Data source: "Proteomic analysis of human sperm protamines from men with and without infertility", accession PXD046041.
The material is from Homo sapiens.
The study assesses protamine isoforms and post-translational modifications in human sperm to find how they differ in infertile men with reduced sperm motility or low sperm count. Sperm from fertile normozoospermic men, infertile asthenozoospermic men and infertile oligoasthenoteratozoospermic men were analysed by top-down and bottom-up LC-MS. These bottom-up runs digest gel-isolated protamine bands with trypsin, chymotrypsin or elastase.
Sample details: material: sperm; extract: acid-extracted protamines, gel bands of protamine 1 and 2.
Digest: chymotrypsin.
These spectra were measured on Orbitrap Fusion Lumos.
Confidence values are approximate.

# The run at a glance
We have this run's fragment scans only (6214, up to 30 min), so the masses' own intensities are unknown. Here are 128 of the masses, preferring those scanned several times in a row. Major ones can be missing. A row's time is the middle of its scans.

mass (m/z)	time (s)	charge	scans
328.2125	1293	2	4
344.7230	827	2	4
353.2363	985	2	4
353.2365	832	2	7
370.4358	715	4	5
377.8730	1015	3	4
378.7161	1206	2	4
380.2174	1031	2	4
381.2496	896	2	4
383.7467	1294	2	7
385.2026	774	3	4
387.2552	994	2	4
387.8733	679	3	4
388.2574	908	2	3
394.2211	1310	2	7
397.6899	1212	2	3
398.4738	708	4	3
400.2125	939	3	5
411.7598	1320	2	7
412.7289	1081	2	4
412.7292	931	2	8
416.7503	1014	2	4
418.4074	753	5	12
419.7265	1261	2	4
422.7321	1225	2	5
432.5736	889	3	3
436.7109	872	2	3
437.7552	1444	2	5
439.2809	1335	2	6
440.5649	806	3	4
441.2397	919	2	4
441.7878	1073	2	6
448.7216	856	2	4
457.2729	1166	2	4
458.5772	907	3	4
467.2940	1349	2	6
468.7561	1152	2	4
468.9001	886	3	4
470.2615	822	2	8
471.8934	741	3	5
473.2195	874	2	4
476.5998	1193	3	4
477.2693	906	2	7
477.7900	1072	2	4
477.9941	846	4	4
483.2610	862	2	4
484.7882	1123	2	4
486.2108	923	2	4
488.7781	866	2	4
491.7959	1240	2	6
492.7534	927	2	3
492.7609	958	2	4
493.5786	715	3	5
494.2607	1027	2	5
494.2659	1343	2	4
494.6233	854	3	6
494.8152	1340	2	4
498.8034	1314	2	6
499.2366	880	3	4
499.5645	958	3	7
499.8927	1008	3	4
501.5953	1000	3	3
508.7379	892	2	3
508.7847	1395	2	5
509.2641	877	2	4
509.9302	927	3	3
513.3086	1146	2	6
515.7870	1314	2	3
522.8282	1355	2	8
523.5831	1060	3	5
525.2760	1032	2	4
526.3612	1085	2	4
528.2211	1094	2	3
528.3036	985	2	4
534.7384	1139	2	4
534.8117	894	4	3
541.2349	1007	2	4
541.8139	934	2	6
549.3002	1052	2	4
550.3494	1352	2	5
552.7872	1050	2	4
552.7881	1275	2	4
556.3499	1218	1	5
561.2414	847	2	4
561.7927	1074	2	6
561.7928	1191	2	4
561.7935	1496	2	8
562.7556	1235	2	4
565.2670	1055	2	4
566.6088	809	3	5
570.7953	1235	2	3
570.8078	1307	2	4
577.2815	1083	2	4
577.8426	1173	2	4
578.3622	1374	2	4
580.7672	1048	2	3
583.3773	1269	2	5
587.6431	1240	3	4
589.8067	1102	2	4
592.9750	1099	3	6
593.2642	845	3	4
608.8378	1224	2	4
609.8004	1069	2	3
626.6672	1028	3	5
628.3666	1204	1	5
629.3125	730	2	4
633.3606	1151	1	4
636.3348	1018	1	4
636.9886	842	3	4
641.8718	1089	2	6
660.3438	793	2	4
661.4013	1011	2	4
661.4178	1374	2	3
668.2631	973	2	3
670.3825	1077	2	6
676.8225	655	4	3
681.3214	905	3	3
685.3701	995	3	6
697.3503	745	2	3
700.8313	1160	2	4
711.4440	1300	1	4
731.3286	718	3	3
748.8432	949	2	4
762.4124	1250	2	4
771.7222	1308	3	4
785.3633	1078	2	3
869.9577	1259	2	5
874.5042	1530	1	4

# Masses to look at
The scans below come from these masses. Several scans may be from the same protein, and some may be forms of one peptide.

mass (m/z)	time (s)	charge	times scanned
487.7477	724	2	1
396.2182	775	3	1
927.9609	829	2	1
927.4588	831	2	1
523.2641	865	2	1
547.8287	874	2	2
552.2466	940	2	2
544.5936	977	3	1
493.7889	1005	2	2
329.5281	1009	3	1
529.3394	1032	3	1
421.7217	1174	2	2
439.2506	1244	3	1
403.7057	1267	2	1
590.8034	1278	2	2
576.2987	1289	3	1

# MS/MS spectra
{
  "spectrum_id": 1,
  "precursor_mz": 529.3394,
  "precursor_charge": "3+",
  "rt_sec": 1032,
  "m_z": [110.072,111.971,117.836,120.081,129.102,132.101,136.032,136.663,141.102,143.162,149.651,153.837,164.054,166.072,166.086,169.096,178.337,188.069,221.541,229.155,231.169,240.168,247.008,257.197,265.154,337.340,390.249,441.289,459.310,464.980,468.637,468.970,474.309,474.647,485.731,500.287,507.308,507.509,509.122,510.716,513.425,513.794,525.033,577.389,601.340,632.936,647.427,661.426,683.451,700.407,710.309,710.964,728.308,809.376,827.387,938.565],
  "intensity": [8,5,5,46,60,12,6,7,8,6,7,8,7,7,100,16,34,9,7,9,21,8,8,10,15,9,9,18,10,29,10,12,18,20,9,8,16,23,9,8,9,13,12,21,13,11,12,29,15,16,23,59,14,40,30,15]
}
Peak identities: y1 +F 166.086 | y2 +V 265.154 | b2 +KK 257.197 | b2²⁺ 129.102 | b6 683.451 | b10²⁺ 577.389 | b12²⁺ +PA 661.426 | b13²⁺ +V 710.964 | b2-NH3 240.168 | imm(F) 120.081
Likeliest peptide: KKIIAEKTKIPAVF
Probability correct: 0.90

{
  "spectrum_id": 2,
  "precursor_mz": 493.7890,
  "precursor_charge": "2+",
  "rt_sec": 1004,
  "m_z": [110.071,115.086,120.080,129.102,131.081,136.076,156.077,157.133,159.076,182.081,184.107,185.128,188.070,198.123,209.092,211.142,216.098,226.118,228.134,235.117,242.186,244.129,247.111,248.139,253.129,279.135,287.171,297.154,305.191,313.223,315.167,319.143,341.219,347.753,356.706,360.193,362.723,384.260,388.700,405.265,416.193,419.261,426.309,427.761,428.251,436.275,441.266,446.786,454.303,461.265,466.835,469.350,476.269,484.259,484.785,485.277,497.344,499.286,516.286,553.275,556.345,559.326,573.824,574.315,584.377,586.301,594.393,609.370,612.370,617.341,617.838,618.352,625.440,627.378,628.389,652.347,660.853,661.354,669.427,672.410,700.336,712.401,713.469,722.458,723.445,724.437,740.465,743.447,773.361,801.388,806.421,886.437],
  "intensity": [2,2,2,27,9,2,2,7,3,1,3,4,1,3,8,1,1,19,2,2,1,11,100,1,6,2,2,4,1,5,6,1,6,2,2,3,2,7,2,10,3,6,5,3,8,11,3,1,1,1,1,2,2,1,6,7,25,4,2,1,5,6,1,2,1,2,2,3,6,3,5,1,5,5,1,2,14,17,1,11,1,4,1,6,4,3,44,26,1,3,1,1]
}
Peak identities: y2 +PM 247.111 | y3 +L 360.193 | y5 +KA 559.326 | y6 +L 672.410 | y7 +A 743.447 | y8²⁺ +K 436.275 | b2 +DK 244.129 | b3 +A 315.167 | b4 +L 428.251 | b5 +K 556.345 | b6 +A 627.378 | b7 +L 740.465 | b8²⁺ +P 419.261 | y8-NH3²⁺ 427.761 | b2-H2O 226.118 | b3-H2O 297.154 | b6-H2O 609.370 | b6-H2O²⁺ 305.191 | b7-H2O 722.458 | b7-NH3 723.445 | a3 287.171 | prec-H2O²⁺ 484.785 | prec-NH3²⁺ 485.277 | internal AL-CO 157.133 | internal AL 185.128 | internal LP 211.142 | internal LK 242.186 | internal KAL 313.223 | internal ALKA 384.260 | internal LKAL 426.309
Likeliest peptide: DKALKALPM
Probability correct: 0.99

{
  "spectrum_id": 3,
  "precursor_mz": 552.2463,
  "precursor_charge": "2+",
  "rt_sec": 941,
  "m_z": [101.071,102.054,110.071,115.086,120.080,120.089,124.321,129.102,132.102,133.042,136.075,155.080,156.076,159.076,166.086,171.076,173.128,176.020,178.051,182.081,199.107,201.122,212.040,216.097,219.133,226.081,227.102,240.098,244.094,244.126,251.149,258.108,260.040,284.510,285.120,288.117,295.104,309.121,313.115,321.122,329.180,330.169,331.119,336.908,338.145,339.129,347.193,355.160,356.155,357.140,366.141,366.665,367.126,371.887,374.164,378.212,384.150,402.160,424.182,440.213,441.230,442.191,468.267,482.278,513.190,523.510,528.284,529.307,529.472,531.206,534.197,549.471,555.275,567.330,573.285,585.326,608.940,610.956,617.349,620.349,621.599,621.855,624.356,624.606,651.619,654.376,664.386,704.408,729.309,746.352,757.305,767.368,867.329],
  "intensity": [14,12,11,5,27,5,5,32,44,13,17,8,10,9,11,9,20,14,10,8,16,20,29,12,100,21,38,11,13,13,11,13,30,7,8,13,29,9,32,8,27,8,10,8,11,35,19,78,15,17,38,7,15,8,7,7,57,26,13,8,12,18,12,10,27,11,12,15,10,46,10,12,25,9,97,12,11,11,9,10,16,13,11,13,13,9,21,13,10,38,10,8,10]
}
Peak identities: y1 +L 132.102 | y2 +S 219.133 | y3 +Q 347.193 | y5 +PE 573.285 | b2 +EN 244.094 | b3 +S 331.119 | b4 +A 402.160 | b5 +E 531.206 | b7 +PE 757.305 | y2-H2O 201.122 | y3-H2O 329.180 | y3-NH3 330.169 | y5-H2O 555.275 | b2-H2O 226.081 | b3-H2O 313.115 | b4-H2O 384.150 | b5-H2O 513.190 | a1 102.054 | a2 216.097 | a4 374.164 | internal SAE 288.117 | internal PEQ 355.160 | internal PEQS 442.191 | imm(Q) 101.071
Likeliest peptide: ENSAEPEQSL
Probability correct: 0.99

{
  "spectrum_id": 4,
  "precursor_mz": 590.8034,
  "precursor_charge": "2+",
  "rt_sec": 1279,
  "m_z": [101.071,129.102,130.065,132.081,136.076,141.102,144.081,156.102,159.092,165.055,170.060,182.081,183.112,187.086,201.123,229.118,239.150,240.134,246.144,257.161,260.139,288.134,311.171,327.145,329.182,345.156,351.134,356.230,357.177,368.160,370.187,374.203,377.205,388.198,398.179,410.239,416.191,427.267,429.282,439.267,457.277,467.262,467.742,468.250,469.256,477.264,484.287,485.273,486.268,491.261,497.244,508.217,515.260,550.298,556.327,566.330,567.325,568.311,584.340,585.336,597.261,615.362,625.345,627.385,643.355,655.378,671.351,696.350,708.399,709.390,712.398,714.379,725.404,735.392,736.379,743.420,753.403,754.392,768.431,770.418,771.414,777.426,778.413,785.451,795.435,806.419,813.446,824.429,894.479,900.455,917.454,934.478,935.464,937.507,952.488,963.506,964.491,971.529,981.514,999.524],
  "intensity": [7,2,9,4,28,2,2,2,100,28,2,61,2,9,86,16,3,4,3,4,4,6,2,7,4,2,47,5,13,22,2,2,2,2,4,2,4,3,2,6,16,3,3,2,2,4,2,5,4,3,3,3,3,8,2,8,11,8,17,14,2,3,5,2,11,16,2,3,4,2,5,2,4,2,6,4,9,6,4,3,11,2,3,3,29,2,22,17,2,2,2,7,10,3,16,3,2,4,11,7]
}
Peak identities: y1 +Y 182.081 | y2 +W 368.160 | y5 +AGT 597.261 | y7 +KV 824.429 | y8 +Q 952.488 | b2 +DI 229.118 | b3 +Q 357.177 | b4 +K 485.273 | b5 +V 584.340 | b6 +A 655.378 | b7 +G 712.398 | b8 +T 813.446 | b9 +W 999.524 | y4-H2O 508.217 | y7-H2O 806.419 | y8-H2O 934.478 | y8-NH3 935.464 | y8-H2O²⁺ 467.742 | b4-H2O 467.262 | b5-H2O 566.330 | b8-H2O 795.435 | b9-H2O 981.514 | b9-H2O²⁺ 491.261 | a2 201.123 | a3 329.182 | a4 457.277 | a6 627.385 | a8 785.451 | a9 971.529 | internal QK 257.161 | internal TW-CO 260.139 | internal TW 288.134 | internal GTW-H2O 327.145 | internal GTW 345.156 | internal QKV 356.230 | internal AGTW 416.191 | internal QKVA 427.267 | imm(Q) 101.071 | imm(Y) 136.076 | imm(W) 159.092
Likeliest peptide: DIQKVAGTWY
Probability correct: 0.98

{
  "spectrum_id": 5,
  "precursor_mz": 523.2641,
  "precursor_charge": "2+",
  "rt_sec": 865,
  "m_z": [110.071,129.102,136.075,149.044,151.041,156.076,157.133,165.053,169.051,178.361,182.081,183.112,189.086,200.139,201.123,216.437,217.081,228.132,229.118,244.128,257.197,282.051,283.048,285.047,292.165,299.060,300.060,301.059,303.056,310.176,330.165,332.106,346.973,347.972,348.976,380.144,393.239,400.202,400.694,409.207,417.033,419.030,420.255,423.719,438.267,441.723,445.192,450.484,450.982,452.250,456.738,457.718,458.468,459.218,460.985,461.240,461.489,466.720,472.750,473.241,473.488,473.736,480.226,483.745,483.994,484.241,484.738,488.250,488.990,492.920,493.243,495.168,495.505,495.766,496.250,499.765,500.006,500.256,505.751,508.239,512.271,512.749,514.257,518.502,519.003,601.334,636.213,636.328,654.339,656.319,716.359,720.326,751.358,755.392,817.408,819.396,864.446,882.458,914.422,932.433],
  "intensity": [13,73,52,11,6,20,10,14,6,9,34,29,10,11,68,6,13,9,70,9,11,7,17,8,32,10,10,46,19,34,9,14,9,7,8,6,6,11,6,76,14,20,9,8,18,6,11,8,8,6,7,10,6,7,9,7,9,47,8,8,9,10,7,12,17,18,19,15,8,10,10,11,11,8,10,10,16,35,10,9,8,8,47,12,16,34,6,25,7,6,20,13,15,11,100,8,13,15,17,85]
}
Peak identities: y1 +Y 182.081 | y2 +K 310.176 | y3 +K 438.267 | y4 +Y 601.334 | y5 +D 716.359 | y6 +T 817.408 | y6²⁺ 409.207 | y7 +D 932.433 | y7²⁺ 466.720 | b2 +LD 229.118 | b3 +T 330.165 | b4 +D 445.192 | b7 +YKK 864.446 | y2-H2O 292.165 | y6-H2O²⁺ 400.202 | y6-NH3²⁺ 400.694 | y7-H2O 914.422 | y7-H2O²⁺ 457.718 | b7-H2O²⁺ 423.719 | a2 201.123 | prec-H2O²⁺ 514.257 | internal DT-CO 189.086 | internal DT 217.081 | internal KK 257.197 | internal DTD 332.106 | internal TDY 380.144 | internal DTDY 495.168 | internal TDYK 508.239 | imm(Y) 136.075
Likeliest peptide: LDTDYKKY
Probability correct: 0.99

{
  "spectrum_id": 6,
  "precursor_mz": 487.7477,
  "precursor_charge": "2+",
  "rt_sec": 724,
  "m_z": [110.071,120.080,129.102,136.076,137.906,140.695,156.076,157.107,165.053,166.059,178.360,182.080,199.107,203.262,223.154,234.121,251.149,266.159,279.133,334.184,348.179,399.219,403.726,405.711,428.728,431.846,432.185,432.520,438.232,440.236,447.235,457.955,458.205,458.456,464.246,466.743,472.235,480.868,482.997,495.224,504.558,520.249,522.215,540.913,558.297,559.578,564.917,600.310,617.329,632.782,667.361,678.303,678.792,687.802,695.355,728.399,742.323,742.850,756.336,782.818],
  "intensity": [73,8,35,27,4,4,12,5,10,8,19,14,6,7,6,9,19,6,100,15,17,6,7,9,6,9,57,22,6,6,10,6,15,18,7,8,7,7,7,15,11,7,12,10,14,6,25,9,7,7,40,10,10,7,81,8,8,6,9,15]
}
Peak identities: y1 +Y 182.080 | y2 +P 279.133 | b6 558.297 | b7 +H 695.355 | b7²⁺ 348.179 | a7 667.361 | imm(H) 110.071 | imm(Y) 136.076
Likeliest peptide: RGSISGHPY picked at isotope +1
Probability correct: 0.65

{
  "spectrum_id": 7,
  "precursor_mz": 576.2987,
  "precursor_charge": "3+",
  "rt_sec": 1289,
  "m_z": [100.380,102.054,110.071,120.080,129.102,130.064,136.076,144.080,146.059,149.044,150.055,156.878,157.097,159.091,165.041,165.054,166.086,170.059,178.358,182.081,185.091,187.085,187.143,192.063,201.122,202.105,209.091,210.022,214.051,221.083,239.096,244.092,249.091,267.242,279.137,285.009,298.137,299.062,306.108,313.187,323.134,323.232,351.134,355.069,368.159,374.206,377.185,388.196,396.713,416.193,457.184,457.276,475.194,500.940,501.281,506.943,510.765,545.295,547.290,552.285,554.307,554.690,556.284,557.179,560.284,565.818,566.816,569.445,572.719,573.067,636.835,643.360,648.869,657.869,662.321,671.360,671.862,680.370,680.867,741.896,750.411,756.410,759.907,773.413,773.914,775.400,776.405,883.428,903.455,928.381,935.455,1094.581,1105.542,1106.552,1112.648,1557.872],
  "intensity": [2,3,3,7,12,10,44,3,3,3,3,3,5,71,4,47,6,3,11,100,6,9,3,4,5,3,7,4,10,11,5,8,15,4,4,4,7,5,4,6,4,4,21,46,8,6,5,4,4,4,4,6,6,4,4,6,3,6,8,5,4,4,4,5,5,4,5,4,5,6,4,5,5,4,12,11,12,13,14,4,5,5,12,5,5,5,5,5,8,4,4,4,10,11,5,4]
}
Compared with scan 4, the neutral mass is about 546.28 Da heavier. Recurring here: scan 4's y1 and y2. Moved by the same mass: scan 4's b2 to 775.400 (b7 here), b3 to 903.455 (b8 here).
Peak identities: y1 +Y 182.081 | y2 +W 368.159 | b2 +TM(ox) 249.091 | b3 +K 377.185 | b5 +GL 547.290 | b6 +D 662.321 | b7 +I 775.400 | b8 +Q 903.455 | b10²⁺ +KV 565.818 | b13²⁺ +AGT 680.370 | b14²⁺ +W 773.413 | y8-NH3 935.455 | b2-CH4SO 185.091 | b3-CH4SO 313.187 | b4-H2O 416.193 | b4-NH3²⁺ 209.091 | b13-H2O²⁺ 671.360 | b13-NH3²⁺ 671.862 | imm(Y) 136.076 | imm(W) 159.091 | b13²⁺ isotope 680.867 | b14²⁺ isotope 773.914
Likeliest peptide: TM(ox)KGLDIQKVAGTWY
Probability correct: 0.99

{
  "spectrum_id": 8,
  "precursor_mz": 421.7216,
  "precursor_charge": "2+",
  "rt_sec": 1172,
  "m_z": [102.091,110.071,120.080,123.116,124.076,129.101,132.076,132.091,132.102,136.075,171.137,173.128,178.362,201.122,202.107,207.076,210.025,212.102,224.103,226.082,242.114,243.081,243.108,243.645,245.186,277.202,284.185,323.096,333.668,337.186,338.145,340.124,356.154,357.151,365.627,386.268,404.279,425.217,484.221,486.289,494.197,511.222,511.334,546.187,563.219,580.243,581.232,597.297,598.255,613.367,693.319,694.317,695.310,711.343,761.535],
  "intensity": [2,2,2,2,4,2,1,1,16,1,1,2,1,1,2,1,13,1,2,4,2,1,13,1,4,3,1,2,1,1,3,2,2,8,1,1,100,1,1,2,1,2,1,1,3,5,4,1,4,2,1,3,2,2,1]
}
Peak identities: y1 +L 132.102 | y2 +L 245.186 | y5 +PGS 486.289 | b2 +NQ 243.108 | b3 +N 357.151 | b5 +PG 511.222 | b6 +S 598.255 | b7 +L 711.343 | b2-NH3 226.082 | b3-NH3 340.124 | b5-NH3 494.197 | b6-H2O 580.243 | b6-NH3 581.232 | b7-NH3 694.317 | internal PGS-H2O 224.103 | internal PGS 242.114 | internal NPGS 356.154
Likeliest peptide: NQNPGSLL
Probability correct: 0.99

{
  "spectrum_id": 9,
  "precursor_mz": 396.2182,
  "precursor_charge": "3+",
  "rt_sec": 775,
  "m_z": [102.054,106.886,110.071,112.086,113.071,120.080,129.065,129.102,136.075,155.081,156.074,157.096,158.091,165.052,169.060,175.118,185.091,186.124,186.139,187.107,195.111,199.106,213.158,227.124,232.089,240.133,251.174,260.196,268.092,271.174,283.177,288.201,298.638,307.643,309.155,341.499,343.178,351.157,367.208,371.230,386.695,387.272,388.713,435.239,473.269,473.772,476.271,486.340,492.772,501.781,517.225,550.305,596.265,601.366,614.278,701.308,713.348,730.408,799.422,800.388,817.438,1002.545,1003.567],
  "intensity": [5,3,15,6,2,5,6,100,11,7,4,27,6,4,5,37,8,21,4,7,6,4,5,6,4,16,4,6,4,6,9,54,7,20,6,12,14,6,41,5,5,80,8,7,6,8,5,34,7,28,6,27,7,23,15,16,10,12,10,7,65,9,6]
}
Peak identities: y1 +R 175.118 | y2 +L 288.201 | y3 +V 387.272 | y4 +V 486.340 | y5 +D 601.366 | y6 +E 730.408 | y7 +S 817.438 | y8²⁺ +K 473.269 | y9 +G 1002.545 | y9²⁺ 501.781 | y10²⁺ +P 550.305 | y10³⁺ 367.208 | b2 +SP 185.091 | b7 701.308 | b7²⁺ 351.157 | y1-NH3 158.091 | y2-NH3 271.174 | y7-H2O 799.422 | y9-H2O²⁺ 492.772 | a2 157.096 | internal PG 155.081 | internal GK 186.124 | internal VL 213.158 | internal PGK 283.177 | internal PGKSED 614.278 | imm(E) 102.054 | imm(R-NH3) 112.086
Likeliest peptide: SPGKSEDVVLR
Probability correct: 0.99

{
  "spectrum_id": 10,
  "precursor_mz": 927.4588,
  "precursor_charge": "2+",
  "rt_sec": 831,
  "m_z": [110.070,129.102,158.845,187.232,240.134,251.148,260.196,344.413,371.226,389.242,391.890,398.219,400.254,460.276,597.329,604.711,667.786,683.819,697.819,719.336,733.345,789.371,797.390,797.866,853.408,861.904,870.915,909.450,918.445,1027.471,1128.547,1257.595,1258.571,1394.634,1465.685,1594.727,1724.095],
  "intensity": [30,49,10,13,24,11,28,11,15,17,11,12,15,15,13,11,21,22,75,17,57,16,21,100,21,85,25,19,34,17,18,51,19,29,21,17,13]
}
Peak identities: y2 +KL 260.196 | y3 +E 389.242 | y4 +A 460.276 | y5 +H 597.329 | y13²⁺ 797.390 | b3 +FLH 398.219 | b9 1128.547 | b10 +E 1257.595 | b11 +H 1394.634 | b11²⁺ 697.819 | b12 +A 1465.685 | b12²⁺ 733.345 | b13 +E 1594.727 | b13²⁺ 797.866 | b14²⁺ +K 861.904 | y3-H2O 371.226 | b14-NH3²⁺ 853.408 | prec-H2O²⁺ 918.445 | internal LH 251.148 | imm(H) 110.070
Likeliest peptide: FLHQSREETEHAEKL
Probability correct: 0.98

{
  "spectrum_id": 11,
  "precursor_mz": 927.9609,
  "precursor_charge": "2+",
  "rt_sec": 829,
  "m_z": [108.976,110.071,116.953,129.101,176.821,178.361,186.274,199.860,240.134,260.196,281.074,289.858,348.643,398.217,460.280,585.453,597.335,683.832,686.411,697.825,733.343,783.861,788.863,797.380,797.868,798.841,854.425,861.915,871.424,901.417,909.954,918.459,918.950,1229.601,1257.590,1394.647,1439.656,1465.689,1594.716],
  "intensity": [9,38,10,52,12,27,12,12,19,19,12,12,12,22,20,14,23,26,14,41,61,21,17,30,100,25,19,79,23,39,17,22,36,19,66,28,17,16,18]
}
Peak identities: y2 +KL 260.196 | y4 +AE 460.280 | y5 +H 597.335 | y13²⁺ 797.380 | b3 +FLH 398.217 | b10 1257.590 | b11 +H 1394.647 | b11²⁺ 697.825 | b12 +A 1465.689 | b12²⁺ 733.343 | b13 +E 1594.716 | b13²⁺ 797.868 | b14²⁺ +K 861.915 | y12-NH3 1439.656 | b13-H2O²⁺ 788.863 | prec-H2O²⁺ 918.459 | prec-NH3²⁺ 918.950 | imm(H) 110.071
Likeliest peptide: FLHQSREETEHAEKL picked at isotope +1
Probability correct: 0.99

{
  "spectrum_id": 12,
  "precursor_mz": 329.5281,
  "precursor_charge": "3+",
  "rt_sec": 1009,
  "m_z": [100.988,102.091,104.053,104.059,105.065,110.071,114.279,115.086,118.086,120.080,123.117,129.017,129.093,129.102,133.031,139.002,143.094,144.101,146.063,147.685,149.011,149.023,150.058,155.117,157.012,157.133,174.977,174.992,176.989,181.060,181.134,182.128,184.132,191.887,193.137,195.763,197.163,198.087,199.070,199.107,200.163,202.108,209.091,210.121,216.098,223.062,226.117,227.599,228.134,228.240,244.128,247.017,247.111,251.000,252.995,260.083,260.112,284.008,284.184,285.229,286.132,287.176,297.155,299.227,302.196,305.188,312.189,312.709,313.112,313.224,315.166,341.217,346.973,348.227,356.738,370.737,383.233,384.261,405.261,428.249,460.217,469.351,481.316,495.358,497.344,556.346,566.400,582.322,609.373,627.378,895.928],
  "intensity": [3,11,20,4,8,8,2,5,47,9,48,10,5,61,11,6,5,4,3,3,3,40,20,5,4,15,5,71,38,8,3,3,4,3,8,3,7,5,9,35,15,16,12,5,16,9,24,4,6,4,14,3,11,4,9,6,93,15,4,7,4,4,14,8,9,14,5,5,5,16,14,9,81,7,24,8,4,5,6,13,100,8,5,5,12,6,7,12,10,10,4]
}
Same neutral mass as scan 2, at another charge and at about the same time. Recurring here: scan 2's b2, b3, b4, b5, b6 and y2.
Peak identities: y1 +M 150.058 | y2 +P 247.111 | b2 +DK 244.128 | b3 +A 315.166 | b4 +L 428.249 | b5 +K 556.346 | b6 +A 627.378 | b7²⁺ +L 370.737 | b2-H2O 226.117 | b3-H2O 297.155 | b6-H2O 609.373 | b6-H2O²⁺ 305.188 | imm(M) 104.053
Likeliest peptide: DKALKALPM
Probability correct: 0.90

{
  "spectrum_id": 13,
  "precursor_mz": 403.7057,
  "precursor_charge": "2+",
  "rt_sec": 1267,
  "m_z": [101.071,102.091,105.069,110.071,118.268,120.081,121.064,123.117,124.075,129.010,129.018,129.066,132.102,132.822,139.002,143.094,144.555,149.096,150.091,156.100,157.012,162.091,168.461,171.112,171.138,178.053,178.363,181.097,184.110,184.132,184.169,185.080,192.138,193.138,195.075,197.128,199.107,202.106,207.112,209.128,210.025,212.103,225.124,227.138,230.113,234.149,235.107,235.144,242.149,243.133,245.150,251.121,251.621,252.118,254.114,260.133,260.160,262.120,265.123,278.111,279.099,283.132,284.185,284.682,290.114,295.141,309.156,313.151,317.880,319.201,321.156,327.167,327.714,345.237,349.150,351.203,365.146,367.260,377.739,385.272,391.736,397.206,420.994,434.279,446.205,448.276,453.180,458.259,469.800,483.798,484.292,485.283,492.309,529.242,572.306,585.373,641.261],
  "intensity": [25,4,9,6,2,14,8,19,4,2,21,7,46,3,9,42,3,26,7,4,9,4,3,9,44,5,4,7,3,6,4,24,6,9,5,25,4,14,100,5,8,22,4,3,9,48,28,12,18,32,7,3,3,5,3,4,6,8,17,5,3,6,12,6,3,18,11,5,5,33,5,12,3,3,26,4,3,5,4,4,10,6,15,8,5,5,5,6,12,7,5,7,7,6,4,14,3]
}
Peak identities: y1 +L 132.102 | y2 +Q 260.160 | y4 +PT 458.259 | y5 +N 572.306 | b2 +SF 235.107 | b3 +N 349.150 | b4 +P 446.205 | y2-H2O 242.149 | y2-NH3 243.133 | b5-H2O 529.242 | a2 207.112 | a3 321.156 | internal NPT-H2O 295.141 | internal PTQ-H2O 309.156 | internal NPT 313.151 | internal PTQ 327.167 | imm(Q) 101.071 | imm(F) 120.081
Likeliest peptide: SFNPTQL
Probability correct: 0.98

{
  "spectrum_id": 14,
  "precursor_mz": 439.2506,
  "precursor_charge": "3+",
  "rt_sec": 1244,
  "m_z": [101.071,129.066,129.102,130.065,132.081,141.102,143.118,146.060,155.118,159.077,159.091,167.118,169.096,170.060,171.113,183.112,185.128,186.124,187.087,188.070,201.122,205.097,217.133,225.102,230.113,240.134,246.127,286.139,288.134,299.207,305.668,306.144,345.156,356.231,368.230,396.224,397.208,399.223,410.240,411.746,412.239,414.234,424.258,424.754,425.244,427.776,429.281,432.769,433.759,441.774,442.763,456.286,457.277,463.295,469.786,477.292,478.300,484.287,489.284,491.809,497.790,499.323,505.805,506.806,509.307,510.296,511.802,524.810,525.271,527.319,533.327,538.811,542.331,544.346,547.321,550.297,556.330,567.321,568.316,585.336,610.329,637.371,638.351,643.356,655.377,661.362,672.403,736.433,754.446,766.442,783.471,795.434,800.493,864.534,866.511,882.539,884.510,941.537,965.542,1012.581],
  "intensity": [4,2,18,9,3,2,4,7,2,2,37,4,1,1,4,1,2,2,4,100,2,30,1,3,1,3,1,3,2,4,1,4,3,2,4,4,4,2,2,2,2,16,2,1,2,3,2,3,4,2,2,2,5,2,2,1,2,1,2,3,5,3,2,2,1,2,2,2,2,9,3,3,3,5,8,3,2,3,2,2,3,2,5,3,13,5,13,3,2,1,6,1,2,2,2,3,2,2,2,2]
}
Peak identities: y1 +W 205.097 | y2 +T 306.144 | y6 661.362 | b2 +KG 186.124 | b3 +L 299.207 | b4 +D 414.234 | b5 +I 527.319 | b6 +Q 655.377 | b7 +K 783.471 | b8 +V 882.539 | b8²⁺ 441.774 | b9²⁺ +A 477.292 | b10²⁺ +G 505.805 | b11²⁺ +T 556.330 | y1-H2O 187.087 | y2-H2O 288.134 | y3-H2O 345.156 | y6-H2O 643.356 | b2-NH3 169.096 | b3-H2O²⁺ 141.102 | b4-H2O 396.224 | b4-NH3 397.208 | b5-H2O 509.307 | b5-NH3 510.296 | b6-H2O 637.371 | b6-NH3 638.351 | b7-NH3 766.442 | b8-H2O 864.534 | b8-H2O²⁺ 432.769 | b11-H2O²⁺ 547.321 | a5 499.323 | internal AGT 230.113 | internal GLD 286.139 | internal QKV 356.231 | internal GLDI 399.223 | imm(Q) 101.071 | imm(W) 159.091
Likeliest peptide: KGLDIQKVAGTW
Probability correct: 0.99

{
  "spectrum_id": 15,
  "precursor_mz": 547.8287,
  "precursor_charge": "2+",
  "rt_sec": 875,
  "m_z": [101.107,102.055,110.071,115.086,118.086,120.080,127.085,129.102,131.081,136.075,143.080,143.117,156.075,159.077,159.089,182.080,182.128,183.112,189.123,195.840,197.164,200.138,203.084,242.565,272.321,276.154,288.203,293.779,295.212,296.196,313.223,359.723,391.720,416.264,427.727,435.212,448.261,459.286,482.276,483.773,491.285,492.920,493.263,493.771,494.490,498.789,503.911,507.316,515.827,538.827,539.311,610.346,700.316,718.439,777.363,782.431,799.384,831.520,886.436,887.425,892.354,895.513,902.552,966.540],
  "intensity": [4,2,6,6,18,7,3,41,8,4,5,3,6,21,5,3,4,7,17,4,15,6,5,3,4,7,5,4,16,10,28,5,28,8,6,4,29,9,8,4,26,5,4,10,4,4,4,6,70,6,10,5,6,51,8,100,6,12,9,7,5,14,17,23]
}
Peak identities: y2 +RL 288.203 | y6 782.431 | y6²⁺ 391.720 | y7 +L 895.513 | y7²⁺ 448.261 | y8 +A 966.540 | y8²⁺ 483.773 | b2 +KA 200.138 | b3 +L 313.223 | b8²⁺ 482.276 | y6-CH4SO²⁺ 359.723 | y7-CH4SO 831.520 | y7-CH4SO²⁺ 416.264 | y8-CH4SO 902.552 | b2-H2O 182.128 | b2-NH3 183.112 | b3-H2O 295.212 | b3-NH3 296.196 | a1 101.107 | prec-CH4SO²⁺ 515.827 | prec-H2O²⁺ 538.827 | prec-NH3²⁺ 539.311 | imm(H) 110.071
Likeliest peptide: KALPM(ox)HIRL
Probability correct: 0.90
Other contenders: KALPMH(ox)IRL (prob. 0.10)

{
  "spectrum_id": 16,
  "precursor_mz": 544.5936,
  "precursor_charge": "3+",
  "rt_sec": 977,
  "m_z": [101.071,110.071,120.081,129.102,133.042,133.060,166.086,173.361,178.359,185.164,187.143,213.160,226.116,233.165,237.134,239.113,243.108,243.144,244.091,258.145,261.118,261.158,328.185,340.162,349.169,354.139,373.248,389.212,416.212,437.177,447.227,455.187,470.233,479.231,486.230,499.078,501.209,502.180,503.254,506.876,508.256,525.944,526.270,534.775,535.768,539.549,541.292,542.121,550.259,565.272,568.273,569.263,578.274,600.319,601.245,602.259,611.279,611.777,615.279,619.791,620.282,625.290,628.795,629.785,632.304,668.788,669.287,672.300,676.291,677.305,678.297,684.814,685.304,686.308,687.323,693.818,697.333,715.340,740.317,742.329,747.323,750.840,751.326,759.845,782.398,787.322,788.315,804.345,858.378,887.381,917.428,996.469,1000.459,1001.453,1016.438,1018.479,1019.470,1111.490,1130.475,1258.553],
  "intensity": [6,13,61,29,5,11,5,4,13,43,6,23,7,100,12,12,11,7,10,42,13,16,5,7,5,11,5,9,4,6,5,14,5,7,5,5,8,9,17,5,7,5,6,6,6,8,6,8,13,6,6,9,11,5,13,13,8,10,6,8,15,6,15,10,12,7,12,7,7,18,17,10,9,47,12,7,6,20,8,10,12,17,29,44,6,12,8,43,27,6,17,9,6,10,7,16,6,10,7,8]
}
Peak identities: y1 +N 133.060 | y2 +Q 261.118 | y3 +K 389.212 | y4 +N 503.254 | y5 +E 632.304 | y6 +N(deam) 747.323 | y7 +G 804.345 | y8 +L 917.428 | y9 +T 1018.479 | y10²⁺ +H 578.274 | y11²⁺ +T 628.795 | y12²⁺ +D 686.308 | y13²⁺ +F 759.845 | b2 +LF 261.158 | b6 715.340 | b9 +LGN(deam) 1000.459 | y2-H2O 243.108 | y2-NH3 244.091 | y4-NH3 486.230 | y5-NH3 615.279 | y7-NH3 787.322 | y9-NH3 1001.453 | y10-H2O²⁺ 569.263 | y11-H2O²⁺ 619.791 | y11-NH3²⁺ 620.282 | y12-H2O²⁺ 677.305 | y13-H2O²⁺ 750.840 | y13-NH3²⁺ 751.326 | b6-H2O 697.333 | b6-H2O²⁺ 349.169 | b10-H2O 1111.490 | a2 233.165 | internal TH 239.113 | internal NK 243.144 | internal THT 340.162 | internal DTH 354.139 | internal DTHT 455.187 | internal FDTH 501.209 | imm(Q) 101.071 | imm(H) 110.071 | imm(F) 120.081
Likeliest peptide: LFDTHTLGN(deam)ENKQN
Probability correct: 0.99

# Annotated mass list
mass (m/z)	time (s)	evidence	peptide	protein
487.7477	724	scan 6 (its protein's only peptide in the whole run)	RGSISGHPY picked at isotope +1 (uncertain)	SPMIP6, if the peptide is right (rests on one peptide)
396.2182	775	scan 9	SPGKSEDVVLR	ACRBP
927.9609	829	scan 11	FLHQSREETEHAEKL picked at isotope +1	FTMT
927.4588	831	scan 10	FLHQSREETEHAEKL	FTMT
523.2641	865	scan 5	LDTDYKKY	LGB of Bos taurus, a contaminant
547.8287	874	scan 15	KALPM(ox)HIRL (site uncertain)	LGB of Bos taurus, a contaminant
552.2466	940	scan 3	ENSAEPEQSL	LGB of Bos taurus, a contaminant
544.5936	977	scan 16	LFDTHTLGN(deam)ENKQN	FTMT
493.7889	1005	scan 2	DKALKALPM	LGB of Bos taurus, a contaminant
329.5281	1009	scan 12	DKALKALPM	LGB of Bos taurus, a contaminant
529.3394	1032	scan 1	KKIIAEKTKIPAVF	LGB of Bos taurus, a contaminant
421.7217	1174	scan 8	NQNPGSLL	ACRBP
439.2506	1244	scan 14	KGLDIQKVAGTW	LGB of Bos taurus, a contaminant
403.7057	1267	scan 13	SFNPTQL	LGB of Bos taurus, a contaminant
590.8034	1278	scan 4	DIQKVAGTWY	LGB of Bos taurus, a contaminant
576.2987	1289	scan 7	TM(ox)KGLDIQKVAGTWY	LGB of Bos taurus, a contaminant

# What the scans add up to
- Scans 1, 2, 3, 4, 5, 7, 12, 13, 14 and 15: 9 peptides of Beta-lactoglobulin (LGB, P02754, Bos taurus), a common contaminant. These scans cover residues 22-36, 85-98, 111-118, 124-133 and 153-172 of its 178 residues.
- Scans 8 and 9: 2 peptides of Acrosin-binding protein (ACRBP, Q8NEB7). These scans cover residues 310-317 and 519-529 of its 543 residues.
- Scans 10, 11 and 16: 2 peptides of Ferritin, mitochondrial (FTMT, Q8N4E7). These scans cover residues 115-129 and 229-242 of its 242 residues.